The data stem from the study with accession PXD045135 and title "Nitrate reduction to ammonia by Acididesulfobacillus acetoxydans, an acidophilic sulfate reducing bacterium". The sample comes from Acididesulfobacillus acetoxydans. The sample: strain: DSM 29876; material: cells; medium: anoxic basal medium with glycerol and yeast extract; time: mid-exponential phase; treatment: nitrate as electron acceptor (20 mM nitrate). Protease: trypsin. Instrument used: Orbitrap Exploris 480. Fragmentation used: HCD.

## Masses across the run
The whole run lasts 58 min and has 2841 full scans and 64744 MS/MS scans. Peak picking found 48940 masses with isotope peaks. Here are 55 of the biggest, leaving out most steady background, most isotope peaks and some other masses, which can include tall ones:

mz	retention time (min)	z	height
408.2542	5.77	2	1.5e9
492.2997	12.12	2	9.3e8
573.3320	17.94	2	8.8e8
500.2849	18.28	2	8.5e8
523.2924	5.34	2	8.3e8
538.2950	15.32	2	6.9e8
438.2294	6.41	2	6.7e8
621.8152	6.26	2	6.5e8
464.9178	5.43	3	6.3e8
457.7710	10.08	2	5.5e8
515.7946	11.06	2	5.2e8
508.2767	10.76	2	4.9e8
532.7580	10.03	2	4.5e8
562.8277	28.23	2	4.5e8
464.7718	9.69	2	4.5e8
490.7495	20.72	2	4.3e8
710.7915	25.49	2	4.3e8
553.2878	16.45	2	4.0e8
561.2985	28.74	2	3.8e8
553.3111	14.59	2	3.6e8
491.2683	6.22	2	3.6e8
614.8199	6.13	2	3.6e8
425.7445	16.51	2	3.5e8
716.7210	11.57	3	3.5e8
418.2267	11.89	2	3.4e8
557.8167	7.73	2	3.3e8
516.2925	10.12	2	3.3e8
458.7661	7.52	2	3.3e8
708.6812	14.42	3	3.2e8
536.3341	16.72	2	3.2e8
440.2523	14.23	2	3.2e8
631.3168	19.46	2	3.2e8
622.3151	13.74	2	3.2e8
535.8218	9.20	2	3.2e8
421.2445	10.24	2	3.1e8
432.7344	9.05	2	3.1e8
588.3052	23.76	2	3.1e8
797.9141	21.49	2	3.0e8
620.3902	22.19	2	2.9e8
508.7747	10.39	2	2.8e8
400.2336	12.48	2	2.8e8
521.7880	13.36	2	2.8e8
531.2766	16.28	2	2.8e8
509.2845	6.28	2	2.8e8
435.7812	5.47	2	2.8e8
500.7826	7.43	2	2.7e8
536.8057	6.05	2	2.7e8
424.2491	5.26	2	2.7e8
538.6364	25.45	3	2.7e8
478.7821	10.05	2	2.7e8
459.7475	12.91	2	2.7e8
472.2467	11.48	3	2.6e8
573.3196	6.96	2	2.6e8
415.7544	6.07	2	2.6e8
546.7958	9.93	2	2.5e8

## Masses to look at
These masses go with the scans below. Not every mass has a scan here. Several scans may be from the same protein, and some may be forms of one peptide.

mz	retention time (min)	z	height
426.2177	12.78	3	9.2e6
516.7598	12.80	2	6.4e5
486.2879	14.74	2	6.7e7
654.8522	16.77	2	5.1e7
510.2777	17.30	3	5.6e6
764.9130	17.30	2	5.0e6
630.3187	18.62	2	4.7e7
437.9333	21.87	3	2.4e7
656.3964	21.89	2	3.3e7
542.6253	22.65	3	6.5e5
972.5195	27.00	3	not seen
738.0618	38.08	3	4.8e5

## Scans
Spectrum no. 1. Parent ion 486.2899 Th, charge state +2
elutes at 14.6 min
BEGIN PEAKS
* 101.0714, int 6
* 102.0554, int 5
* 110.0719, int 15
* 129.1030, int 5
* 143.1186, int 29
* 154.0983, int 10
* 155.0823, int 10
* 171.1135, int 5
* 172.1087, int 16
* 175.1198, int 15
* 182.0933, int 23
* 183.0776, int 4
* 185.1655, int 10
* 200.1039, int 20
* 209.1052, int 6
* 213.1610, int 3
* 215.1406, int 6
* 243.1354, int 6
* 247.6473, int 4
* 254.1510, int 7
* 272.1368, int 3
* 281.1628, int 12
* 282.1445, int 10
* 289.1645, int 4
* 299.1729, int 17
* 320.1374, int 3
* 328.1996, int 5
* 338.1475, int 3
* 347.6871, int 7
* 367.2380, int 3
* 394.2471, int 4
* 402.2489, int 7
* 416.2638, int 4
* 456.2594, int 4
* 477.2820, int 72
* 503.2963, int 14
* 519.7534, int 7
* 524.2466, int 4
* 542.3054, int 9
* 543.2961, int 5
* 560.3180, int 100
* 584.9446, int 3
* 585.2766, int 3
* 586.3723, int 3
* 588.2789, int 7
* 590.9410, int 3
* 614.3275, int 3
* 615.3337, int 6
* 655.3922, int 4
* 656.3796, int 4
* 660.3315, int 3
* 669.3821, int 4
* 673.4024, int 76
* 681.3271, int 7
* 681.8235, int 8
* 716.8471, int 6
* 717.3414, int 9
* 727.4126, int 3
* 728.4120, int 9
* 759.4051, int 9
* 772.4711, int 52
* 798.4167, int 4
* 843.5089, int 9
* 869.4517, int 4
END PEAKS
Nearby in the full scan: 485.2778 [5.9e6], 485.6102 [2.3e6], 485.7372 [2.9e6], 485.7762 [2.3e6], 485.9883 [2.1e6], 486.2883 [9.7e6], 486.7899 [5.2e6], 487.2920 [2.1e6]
Best hit: QAVLGTLNR [99%]
From: Ferredoxin (DEACI_1551, A0A8S0W3F2)
Annotated peaks: y1 (175.1198), y2 (289.1645), y3 (402.2489), y4 (503.2963), y5 (560.3180), y6 (673.4024), y7 (772.4711), y8 (843.5089), b2 (200.1039), b3 (299.1729), y2-NH3 (272.1368), y5-H2O (542.3054), y5-NH3 (543.2961), y6-H2O (655.3922), y6-NH3 (656.3796), y6-H2O^2 (328.1996), b2-H2O (182.0933), b2-NH3 (183.0776), b3-H2O (281.1628), b3-NH3 (282.1445), b4-H2O (394.2471), a1 (101.0714), a2 (172.1087), parent-H2O^2 (477.2820), int. AV-CO (143.1186), int. AV (171.1135), int. VL-CO (185.1655), int. VL (213.1610), int. TL (215.1406)
Probable co-eluting peptide: RVIGQDEAVAAVAR [z=3] - y4 (416.2638), y6 (586.3723), b7 (798.4167), b8 (869.4517)

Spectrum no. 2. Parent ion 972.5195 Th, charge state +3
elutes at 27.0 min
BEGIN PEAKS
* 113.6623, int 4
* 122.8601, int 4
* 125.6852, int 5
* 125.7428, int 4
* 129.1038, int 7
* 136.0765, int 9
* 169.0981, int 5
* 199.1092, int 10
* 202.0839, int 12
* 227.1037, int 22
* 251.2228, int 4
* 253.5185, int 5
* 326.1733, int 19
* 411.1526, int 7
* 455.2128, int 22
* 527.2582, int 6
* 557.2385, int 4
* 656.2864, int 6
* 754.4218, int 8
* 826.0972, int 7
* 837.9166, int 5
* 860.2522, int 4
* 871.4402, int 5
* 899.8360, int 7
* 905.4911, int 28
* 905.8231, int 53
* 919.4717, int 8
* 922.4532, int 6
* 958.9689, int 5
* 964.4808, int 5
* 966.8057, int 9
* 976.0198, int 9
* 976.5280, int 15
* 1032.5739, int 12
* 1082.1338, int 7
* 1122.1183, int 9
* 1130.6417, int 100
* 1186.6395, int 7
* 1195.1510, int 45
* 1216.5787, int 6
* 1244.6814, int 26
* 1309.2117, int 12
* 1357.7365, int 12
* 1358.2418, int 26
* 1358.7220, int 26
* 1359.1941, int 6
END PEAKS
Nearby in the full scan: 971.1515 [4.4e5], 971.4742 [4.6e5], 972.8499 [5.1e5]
Best hit: SNPEVEPVILTGQSRTHLENLEPLSR [90%]
From: Ferredoxin (DEACI_1551, A0A8S0W3F2)
Annotated peaks: y16^2 (919.4717), y17^2 (976.0198), y18^2 (1032.5739), y20^2 (1130.6417), y21^2 (1195.1510), y22^2 (1244.6814), y23^2 (1309.2117), y24^2 (1357.7365), y24^3 (905.4911), b2 (202.0839), b5 (527.2582), b6 (656.2864), y20-NH3^2 (1122.1183), y21-NH3^2 (1186.6395), b4-NH3 (411.1526), int. PE-CO (199.1092), int. PE (227.1037), int. PEV (326.1733), int. PEVE (455.2128), y24^3 13C (905.8231), y17^2 13C (976.5280), y24^2 13C (1358.2418)

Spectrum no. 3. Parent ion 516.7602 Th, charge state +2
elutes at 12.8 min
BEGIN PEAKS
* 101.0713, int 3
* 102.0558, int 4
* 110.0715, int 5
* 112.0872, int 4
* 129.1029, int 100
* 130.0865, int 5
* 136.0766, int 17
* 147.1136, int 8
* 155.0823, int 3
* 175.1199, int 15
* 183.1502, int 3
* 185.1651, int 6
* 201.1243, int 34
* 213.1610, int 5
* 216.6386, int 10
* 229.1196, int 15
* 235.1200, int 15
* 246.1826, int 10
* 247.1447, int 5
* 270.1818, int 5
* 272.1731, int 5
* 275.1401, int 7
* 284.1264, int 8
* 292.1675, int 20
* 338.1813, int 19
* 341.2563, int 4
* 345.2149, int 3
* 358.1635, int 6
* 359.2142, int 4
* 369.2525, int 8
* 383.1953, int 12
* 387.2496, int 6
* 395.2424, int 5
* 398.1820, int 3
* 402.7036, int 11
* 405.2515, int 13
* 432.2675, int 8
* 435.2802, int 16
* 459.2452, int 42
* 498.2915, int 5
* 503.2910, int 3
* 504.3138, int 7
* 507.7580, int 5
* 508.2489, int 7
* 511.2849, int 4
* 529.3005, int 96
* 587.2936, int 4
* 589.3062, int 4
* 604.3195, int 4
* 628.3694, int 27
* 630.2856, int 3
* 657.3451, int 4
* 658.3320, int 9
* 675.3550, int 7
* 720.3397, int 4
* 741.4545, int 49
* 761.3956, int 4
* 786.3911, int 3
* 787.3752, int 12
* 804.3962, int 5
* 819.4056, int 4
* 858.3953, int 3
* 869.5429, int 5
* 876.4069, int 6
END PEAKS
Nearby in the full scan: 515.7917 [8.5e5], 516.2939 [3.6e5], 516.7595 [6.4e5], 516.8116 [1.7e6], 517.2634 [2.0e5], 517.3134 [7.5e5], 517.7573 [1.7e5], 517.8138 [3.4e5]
Best hit: DIEAGDTRR [99%]
From: Ferredoxin (DEACI_1551, A0A8S0W3F2)
Annotated peaks: y1 (175.1199), y3 (432.2675), y5 (604.3195), y6 (675.3550), y6^2 (338.1813), y7 (804.3962), y7^2 (402.7036), y8^2 (459.2452), b2 (229.1196), b3 (358.1635), b8 (858.3953), y5-NH3 (587.2936), y6-H2O (657.3451), y6-NH3 (658.3320), y7-H2O (786.3911), y7-NH3 (787.3752), a2 (201.1243), parent-H2O^2 (507.7580), parent-NH3^2 (508.2489), immonium E (102.0558), immonium R-NH3 (112.0872)

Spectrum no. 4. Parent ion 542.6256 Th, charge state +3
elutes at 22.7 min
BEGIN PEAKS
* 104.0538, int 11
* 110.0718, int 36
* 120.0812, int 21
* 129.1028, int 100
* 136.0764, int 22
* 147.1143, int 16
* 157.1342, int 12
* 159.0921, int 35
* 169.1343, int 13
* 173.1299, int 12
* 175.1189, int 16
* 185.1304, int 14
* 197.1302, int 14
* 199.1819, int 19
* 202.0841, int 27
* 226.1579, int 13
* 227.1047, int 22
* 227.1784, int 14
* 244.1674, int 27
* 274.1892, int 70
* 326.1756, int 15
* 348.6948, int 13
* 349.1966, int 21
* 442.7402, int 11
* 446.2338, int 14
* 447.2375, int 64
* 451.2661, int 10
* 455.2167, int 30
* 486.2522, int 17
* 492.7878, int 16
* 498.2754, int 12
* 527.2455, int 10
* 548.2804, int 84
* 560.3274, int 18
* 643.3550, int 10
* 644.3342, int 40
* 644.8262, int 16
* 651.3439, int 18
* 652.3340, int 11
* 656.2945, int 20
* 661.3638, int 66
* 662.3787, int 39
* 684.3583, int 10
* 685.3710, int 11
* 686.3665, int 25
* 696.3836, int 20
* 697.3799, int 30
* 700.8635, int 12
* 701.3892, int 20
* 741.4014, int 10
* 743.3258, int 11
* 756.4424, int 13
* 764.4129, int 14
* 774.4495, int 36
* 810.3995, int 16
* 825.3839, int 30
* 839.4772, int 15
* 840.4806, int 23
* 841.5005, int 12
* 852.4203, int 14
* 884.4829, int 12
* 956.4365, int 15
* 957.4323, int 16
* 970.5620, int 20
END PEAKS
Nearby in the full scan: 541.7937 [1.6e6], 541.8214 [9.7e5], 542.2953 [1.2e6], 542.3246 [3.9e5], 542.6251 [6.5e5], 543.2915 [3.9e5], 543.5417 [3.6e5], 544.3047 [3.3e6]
Against scan 2, this peptide measures about 1289.68 Da lighter. Shared peaks include scan 2's b2, b5 and b6.
Best hit: SNPEVEPVILTGQSR [99%]
From: Ferredoxin (DEACI_1551, A0A8S0W3F2)
Annotated peaks: y1 (175.1189), y4 (447.2375), y5 (548.2804), y6 (661.3638), y7 (774.4495), y9 (970.5620), b2 (202.0841), b5 (527.2455), b6 (656.2945), b8 (852.4203), y6-H2O (643.3550), y6-NH3 (644.3342), y7-H2O (756.4424), int. PEVE (455.2167)

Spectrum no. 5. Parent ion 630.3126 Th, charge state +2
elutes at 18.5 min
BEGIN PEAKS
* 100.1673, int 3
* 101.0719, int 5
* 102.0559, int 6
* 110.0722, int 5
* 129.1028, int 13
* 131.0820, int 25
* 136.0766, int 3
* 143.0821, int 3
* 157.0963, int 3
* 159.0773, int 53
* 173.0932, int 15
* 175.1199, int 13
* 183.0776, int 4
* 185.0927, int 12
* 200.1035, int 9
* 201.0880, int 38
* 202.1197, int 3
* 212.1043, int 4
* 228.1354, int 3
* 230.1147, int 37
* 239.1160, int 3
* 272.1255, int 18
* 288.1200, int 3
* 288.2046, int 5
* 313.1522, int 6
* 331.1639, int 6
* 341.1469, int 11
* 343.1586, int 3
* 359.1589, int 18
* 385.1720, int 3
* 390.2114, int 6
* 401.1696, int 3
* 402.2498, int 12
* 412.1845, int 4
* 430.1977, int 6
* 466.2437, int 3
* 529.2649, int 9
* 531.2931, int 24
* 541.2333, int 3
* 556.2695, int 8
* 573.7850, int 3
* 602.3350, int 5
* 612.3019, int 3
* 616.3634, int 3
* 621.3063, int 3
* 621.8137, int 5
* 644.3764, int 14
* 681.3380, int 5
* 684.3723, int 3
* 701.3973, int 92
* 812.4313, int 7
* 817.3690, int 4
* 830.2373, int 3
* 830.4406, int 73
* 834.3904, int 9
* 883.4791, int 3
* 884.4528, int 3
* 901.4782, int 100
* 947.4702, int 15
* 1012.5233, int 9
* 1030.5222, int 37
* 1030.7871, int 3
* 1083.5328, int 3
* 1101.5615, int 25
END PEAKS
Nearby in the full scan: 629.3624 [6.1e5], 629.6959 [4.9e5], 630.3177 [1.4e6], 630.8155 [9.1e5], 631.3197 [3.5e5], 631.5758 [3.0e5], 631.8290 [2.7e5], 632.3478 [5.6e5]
Best hit: SAAEAEGLENLR [90%]
From: Ferredoxin (DEACI_1551, A0A8S0W3F2)
Annotated peaks: y1 (175.1199), y2 (288.2046), y3 (402.2498), y4 (531.2931), y5 (644.3764), y6 (701.3973), y7 (830.4406), y8 (901.4782), y9 (1030.5222), y10 (1101.5615), b2 (159.0773), b3 (230.1147), b4 (359.1589), b5 (430.1977), y6-NH3 (684.3723), y7-H2O (812.4313), y8-NH3 (884.4528), b3-H2O (212.1043), b4-H2O (341.1469), b5-H2O (412.1845), b6-H2O (541.2333), a2 (131.0820), a3 (202.1197), a4 (331.1639), int. AA (143.0821), int. AE-CO (173.0932), int. AE-H2O (183.0776), int. AE (201.0880), int. NL (228.1354), int. AAE (272.1255), int. AEAE (401.1696), immonium E (102.0559)

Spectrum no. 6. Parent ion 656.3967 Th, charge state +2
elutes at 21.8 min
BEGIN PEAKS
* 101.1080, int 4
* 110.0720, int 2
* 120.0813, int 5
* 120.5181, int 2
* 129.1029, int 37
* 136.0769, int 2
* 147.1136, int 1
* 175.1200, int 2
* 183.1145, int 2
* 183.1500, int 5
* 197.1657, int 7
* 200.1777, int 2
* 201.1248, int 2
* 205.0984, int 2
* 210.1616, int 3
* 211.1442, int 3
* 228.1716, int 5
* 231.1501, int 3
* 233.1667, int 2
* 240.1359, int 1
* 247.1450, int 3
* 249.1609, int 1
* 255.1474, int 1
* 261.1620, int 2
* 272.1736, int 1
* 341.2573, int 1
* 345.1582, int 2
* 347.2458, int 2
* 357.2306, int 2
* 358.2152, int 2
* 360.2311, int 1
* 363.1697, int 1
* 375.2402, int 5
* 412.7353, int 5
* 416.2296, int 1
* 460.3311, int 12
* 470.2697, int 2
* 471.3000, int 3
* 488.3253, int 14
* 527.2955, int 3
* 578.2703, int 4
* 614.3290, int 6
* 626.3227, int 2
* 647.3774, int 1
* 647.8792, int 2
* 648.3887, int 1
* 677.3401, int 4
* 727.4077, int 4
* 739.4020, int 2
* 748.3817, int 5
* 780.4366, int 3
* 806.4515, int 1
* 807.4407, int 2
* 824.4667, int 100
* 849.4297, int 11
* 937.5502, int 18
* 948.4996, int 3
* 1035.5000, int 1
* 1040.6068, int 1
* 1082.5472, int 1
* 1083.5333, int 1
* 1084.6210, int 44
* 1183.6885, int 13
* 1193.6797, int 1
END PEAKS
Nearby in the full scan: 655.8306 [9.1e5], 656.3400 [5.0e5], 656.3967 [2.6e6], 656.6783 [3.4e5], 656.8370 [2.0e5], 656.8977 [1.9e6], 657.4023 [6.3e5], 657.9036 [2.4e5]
Best hit: KVFLPLSGPTPR [99%]
From: Ferredoxin (DEACI_1551, A0A8S0W3F2)
Annotated peaks: y1 (175.1200), y2 (272.1736), y4 (470.2697), y5 (527.2955), y6 (614.3290), y7 (727.4077), y8 (824.4667), y8^2 (412.7353), y9 (937.5502), y10 (1084.6210), y11 (1183.6885), b2 (228.1716), b3 (375.2402), b4 (488.3253), y2-NH3 (255.1474), y8-H2O (806.4515), y8-NH3 (807.4407), b2-H2O (210.1616), b2-NH3 (211.1442), b3-H2O (357.2306), b3-NH3 (358.2152), b4-NH3 (471.3000), a1 (101.1080), a2 (200.1777), a3 (347.2458), a4 (460.3311), parent-NH3^2 (647.8792), int. LS-H2O (183.1145), int. LS (201.1248), int. FL-CO (233.1667), int. VF (247.1450), int. FL (261.1620), int. VFL (360.2311), immonium F (120.0813)
Probable co-eluting peptide: FGGTVTAVSMGGAR [z=2] - b2 (205.0984), b4 (363.1697), y6 (578.2703), y7 (677.3401), y8 (748.3817), y9 (849.4297), y10 (948.4996)

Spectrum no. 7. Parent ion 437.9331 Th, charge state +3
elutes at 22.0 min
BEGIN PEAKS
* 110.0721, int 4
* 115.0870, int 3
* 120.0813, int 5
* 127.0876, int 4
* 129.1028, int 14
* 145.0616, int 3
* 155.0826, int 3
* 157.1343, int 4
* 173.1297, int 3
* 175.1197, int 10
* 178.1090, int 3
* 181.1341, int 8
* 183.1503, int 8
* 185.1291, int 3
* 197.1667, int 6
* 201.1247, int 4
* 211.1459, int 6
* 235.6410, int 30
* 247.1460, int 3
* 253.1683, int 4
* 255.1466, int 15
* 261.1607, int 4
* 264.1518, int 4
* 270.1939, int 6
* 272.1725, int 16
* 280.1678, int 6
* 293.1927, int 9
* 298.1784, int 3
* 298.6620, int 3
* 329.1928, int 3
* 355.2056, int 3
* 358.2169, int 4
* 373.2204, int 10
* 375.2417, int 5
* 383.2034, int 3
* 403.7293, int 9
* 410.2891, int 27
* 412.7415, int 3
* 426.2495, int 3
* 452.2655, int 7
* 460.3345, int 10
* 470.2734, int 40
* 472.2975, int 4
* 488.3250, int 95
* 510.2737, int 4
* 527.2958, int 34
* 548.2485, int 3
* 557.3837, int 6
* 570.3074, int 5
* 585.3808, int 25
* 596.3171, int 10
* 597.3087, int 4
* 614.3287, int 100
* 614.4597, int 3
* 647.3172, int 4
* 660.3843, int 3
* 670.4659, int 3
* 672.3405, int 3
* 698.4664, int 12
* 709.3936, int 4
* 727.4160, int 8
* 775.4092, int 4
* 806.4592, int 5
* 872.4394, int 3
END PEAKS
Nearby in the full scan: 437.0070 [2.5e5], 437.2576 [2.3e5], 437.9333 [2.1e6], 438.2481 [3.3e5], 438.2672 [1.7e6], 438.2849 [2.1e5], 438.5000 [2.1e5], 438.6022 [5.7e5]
Same neutral mass as scan 6, at another charge and at about the same time. The peaks in common include that scan's b4, y1, y2, y4, y5, y6, y7 and y8^2.
Best hit: KVFLPLSGPTPR [99%]
From: Ferredoxin (DEACI_1551, A0A8S0W3F2)
Annotated peaks: y1 (175.1197), y2 (272.1725), y3 (373.2204), y4 (470.2734), y4^2 (235.6410), y5 (527.2958), y5^2 (264.1518), y6 (614.3287), y7 (727.4160), y8^2 (412.7415), b3 (375.2417), b4 (488.3250), b5 (585.3808), b5^2 (293.1927), b6 (698.4664), y2-NH3 (255.1466), y3-H2O (355.2056), y3-H2O^2 (178.1090), y4-H2O (452.2655), y5-NH3 (510.2737), y6-H2O (596.3171), y6-NH3 (597.3087), y6-H2O^2 (298.6620), y7-H2O (709.3936), y8-H2O (806.4592), y8-H2O^2 (403.7293), b2-NH3 (211.1459), b3-NH3 (358.2169), a5 (557.3837), a6 (670.4659), int. GP-CO (127.0876), int. SG (145.0616), int. GP (155.0826), int. LS-CO (173.1297), int. LS (201.1247), int. VF (247.1460), int. FL (261.1607), int. PLS-H2O (280.1678), int. PLS (298.1784), immonium F (120.0813)

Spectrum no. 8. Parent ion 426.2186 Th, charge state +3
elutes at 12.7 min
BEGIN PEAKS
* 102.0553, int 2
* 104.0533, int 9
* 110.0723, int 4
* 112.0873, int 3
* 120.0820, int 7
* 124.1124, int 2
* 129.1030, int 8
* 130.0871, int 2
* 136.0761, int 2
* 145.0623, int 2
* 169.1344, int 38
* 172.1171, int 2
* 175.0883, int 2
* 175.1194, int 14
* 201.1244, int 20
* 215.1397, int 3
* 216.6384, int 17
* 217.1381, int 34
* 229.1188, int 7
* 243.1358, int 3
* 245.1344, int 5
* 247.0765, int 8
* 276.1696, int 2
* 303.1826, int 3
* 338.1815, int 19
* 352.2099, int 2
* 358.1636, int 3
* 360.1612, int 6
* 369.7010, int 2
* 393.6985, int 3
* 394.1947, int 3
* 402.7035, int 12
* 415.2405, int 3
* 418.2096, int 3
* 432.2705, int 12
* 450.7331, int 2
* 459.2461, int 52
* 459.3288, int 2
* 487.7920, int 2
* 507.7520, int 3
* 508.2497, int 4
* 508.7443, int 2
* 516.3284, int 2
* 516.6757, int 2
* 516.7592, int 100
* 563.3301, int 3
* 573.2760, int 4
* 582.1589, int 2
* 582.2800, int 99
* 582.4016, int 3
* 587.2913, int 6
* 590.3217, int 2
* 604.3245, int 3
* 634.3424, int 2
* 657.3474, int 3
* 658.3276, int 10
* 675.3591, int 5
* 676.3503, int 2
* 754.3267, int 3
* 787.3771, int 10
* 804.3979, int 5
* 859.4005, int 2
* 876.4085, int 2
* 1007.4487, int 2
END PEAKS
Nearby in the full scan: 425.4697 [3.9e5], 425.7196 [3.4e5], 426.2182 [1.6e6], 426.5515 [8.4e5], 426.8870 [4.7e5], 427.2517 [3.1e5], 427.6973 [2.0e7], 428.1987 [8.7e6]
Relative to scan 3, the neutral mass is about 244.13 Da heavier. The two peak together, so the shorter may have broken off the longer in the ion source. The peaks in common include that scan's y1, y3, y5, y6, y6^2, y7, y7^2 and y8^2.
Best hit: IMDIEAGDTRR [99%]
From: Ferredoxin (DEACI_1551, A0A8S0W3F2)
Annotated peaks: y1 (175.1194), y3 (432.2705), y3^2 (216.6384), y5 (604.3245), y6 (675.3591), y6^2 (338.1815), y7 (804.3979), y7^2 (402.7035), y8^2 (459.2461), y9^2 (516.7592), y10^2 (582.2800), b2 (245.1344), b3 (360.1612), y3-NH3 (415.2405), y5-NH3 (587.2913), y6-H2O (657.3474), y6-NH3 (658.3276), y7-NH3 (787.3771), y7-H2O^2 (393.6985), y7-NH3^2 (394.1947), y8-NH3^2 (450.7331), y9-H2O^2 (507.7520), y9-NH3^2 (508.2497), y10-H2O^2 (573.2760), a2 (217.1381), int. DI-CO (201.1244), int. IE-CO (215.1397), int. DI (229.1188), int. IE (243.1358), int. MD (247.0765), int. DIE (358.1636), immonium E (102.0553), immonium M (104.0533), immonium R-NH3 (112.0873)

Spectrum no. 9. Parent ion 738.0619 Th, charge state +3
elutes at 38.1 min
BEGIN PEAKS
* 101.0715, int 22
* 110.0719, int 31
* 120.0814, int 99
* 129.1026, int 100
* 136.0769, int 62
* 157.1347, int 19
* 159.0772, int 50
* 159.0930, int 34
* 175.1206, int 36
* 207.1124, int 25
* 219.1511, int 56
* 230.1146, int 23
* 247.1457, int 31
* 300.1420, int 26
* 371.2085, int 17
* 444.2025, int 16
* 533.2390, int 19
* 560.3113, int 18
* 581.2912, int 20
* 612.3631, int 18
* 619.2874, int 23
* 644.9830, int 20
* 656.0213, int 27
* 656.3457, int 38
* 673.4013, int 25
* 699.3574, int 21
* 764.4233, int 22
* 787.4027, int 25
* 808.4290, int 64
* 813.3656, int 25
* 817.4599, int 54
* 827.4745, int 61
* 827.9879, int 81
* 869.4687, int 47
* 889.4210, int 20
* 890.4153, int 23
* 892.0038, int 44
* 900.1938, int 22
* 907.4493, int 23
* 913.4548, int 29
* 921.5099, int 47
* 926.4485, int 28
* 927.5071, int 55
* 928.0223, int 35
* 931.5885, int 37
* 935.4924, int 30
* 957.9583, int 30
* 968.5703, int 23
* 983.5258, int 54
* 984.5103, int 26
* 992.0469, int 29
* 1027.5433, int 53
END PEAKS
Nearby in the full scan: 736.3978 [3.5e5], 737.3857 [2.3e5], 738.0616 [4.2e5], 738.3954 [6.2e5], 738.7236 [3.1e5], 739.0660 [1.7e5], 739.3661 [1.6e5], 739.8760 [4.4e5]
Relative to scan 5, the neutral mass is about 952.55 Da heavier. The peaks in common include scan 5's b2, b3 and y1.
Best hit: SAAEAEGLENLRQAVLGTLNR [90%]
From: Ferredoxin (DEACI_1551, A0A8S0W3F2)
Annotated peaks: y1 (175.1206), y5 (560.3113), y6 (673.4013), y15^2 (827.4745), y16^2 (892.0038), y17^2 (927.5071), y18^2 (992.0469), y19^2 (1027.5433), b2 (159.0772), b3 (230.1146), y11-NH3^2 (612.3631), y18-NH3^2 (983.5258), immonium Q (101.0715)

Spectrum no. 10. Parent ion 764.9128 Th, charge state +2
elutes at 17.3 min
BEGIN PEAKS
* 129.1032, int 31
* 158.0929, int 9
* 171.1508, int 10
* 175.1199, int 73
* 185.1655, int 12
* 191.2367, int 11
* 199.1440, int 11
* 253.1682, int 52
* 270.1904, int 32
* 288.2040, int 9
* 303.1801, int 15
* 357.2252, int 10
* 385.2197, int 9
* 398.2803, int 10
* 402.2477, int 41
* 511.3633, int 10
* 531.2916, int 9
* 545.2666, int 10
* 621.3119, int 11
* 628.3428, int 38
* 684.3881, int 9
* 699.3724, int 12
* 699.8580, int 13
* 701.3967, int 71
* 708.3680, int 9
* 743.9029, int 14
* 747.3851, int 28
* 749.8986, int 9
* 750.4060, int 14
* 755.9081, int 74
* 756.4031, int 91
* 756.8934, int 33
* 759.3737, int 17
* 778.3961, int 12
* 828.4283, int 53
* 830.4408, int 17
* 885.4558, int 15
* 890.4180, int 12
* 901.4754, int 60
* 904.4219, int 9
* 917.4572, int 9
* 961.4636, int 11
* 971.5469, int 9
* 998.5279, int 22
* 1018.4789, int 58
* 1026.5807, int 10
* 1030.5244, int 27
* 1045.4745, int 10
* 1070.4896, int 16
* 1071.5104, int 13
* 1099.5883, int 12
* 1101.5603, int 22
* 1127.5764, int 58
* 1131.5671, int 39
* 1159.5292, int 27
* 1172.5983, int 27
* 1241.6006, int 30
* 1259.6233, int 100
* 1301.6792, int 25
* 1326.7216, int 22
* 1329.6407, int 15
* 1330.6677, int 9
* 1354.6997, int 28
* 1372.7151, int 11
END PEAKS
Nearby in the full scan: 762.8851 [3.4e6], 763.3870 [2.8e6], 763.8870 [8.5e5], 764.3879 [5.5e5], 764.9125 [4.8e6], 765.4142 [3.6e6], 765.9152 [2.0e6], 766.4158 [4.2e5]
Relative to scan 5, the neutral mass is about 269.20 Da heavier. The peaks in common include that scan's y2, y3, y4, y6, y7, y8, y9 and y10.
Best hit: IRSAAEAEGLENLR [99%]
From: Ferredoxin (DEACI_1551, A0A8S0W3F2)
Annotated peaks: y1 (175.1199), y2 (288.2040), y3 (402.2477), y4 (531.2916), y6 (701.3967), y7 (830.4408), y8 (901.4754), y9 (1030.5244), y10 (1101.5603), y11 (1172.5983), y12 (1259.6233), y13^2 (708.3680), b2 (270.1904), b3 (357.2252), b6 (628.3428), b7 (699.3724), b8 (828.4283), b9 (885.4558), b10 (998.5279), b11 (1127.5764), b12 (1241.6006), b12^2 (621.3119), b13 (1354.6997), y1-NH3 (158.0929), y3-NH3 (385.2197), y13-NH3^2 (699.8580), b2-NH3 (253.1682), parent-H2O^2 (755.9081), parent-NH3^2 (756.4031)
Probable co-eluting peptide: KVAVLGAGNVAMDGAR [z=2] - y3 (303.1801), b4 (398.2803), b5 (511.3633), y9 (890.4180), y11 (1018.4789), y12 (1131.5671)

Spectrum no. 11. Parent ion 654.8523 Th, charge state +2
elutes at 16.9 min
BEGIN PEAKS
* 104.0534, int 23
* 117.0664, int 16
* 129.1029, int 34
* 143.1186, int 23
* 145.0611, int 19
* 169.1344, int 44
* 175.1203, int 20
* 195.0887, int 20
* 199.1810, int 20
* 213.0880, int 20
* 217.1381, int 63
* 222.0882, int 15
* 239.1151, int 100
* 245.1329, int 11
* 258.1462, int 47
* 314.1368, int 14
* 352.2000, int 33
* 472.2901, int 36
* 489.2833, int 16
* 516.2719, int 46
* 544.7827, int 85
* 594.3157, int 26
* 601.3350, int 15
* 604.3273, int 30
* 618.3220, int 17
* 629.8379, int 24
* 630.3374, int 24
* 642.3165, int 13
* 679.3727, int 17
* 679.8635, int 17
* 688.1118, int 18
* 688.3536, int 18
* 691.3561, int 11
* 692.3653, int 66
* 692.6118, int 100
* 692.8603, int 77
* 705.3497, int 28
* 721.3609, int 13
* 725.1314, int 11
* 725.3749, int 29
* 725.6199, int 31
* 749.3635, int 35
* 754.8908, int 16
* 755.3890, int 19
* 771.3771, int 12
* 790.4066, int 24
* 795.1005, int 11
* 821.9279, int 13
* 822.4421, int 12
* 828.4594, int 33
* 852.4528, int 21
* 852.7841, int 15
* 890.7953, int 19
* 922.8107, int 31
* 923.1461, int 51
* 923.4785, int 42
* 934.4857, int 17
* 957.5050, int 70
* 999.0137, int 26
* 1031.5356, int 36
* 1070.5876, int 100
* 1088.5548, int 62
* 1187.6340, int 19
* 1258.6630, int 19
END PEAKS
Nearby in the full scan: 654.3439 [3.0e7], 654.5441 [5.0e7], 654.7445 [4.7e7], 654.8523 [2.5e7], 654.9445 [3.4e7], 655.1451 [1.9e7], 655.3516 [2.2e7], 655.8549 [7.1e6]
Best hit: THLENLEPLSR [99%]
From: Ferredoxin (DEACI_1551, A0A8S0W3F2)
Annotated peaks: y1 (175.1203), y4 (472.2901), y5 (601.3350), y7 (828.4594), y8 (957.5050), y9 (1070.5876), y10^2 (604.3273), b2 (239.1151), b3 (352.2000)
Probable co-eluting peptide: SGIIMPDTAKEKPQEGEVVAVGPGKMEKGER [z=5] - b2 (145.0611), b3 (258.1462), y4 (489.2833), y5 (618.3220), y6 (749.3635), y8 (934.4857), y9 (1031.5356), y10 (1088.5548), y11 (1187.6340), y12 (1258.6630)

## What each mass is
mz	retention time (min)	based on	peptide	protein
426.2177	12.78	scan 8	IMDIEAGDTRR	Ferredoxin (A0A8S0W3F2)
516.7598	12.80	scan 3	DIEAGDTRR	Ferredoxin (A0A8S0W3F2)
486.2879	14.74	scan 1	QAVLGTLNR	Ferredoxin (A0A8S0W3F2)
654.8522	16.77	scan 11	THLENLEPLSR	Ferredoxin (A0A8S0W3F2)
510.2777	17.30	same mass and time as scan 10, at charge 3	IRSAAEAEGLENLR	Ferredoxin (A0A8S0W3F2)
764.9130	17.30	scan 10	IRSAAEAEGLENLR	Ferredoxin (A0A8S0W3F2)
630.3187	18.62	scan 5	SAAEAEGLENLR	Ferredoxin (A0A8S0W3F2)
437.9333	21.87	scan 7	KVFLPLSGPTPR	Ferredoxin (A0A8S0W3F2)
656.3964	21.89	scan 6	KVFLPLSGPTPR	Ferredoxin (A0A8S0W3F2)
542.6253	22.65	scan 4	SNPEVEPVILTGQSR	Ferredoxin (A0A8S0W3F2)
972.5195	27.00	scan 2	SNPEVEPVILTGQSRTHLENLEPLSR	Ferredoxin (A0A8S0W3F2)
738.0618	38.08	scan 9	SAAEAEGLENLRQAVLGTLNR	Ferredoxin (A0A8S0W3F2)

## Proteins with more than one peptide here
- Scans 1, 2, 3, 4, 5, 6, 7, 8, 9, 10 and 11: 10 peptides of Ferredoxin (DEACI_1551, A0A8S0W3F2). These scans cover residues 2-39, 95-105 and 152-174 of its 533 residues.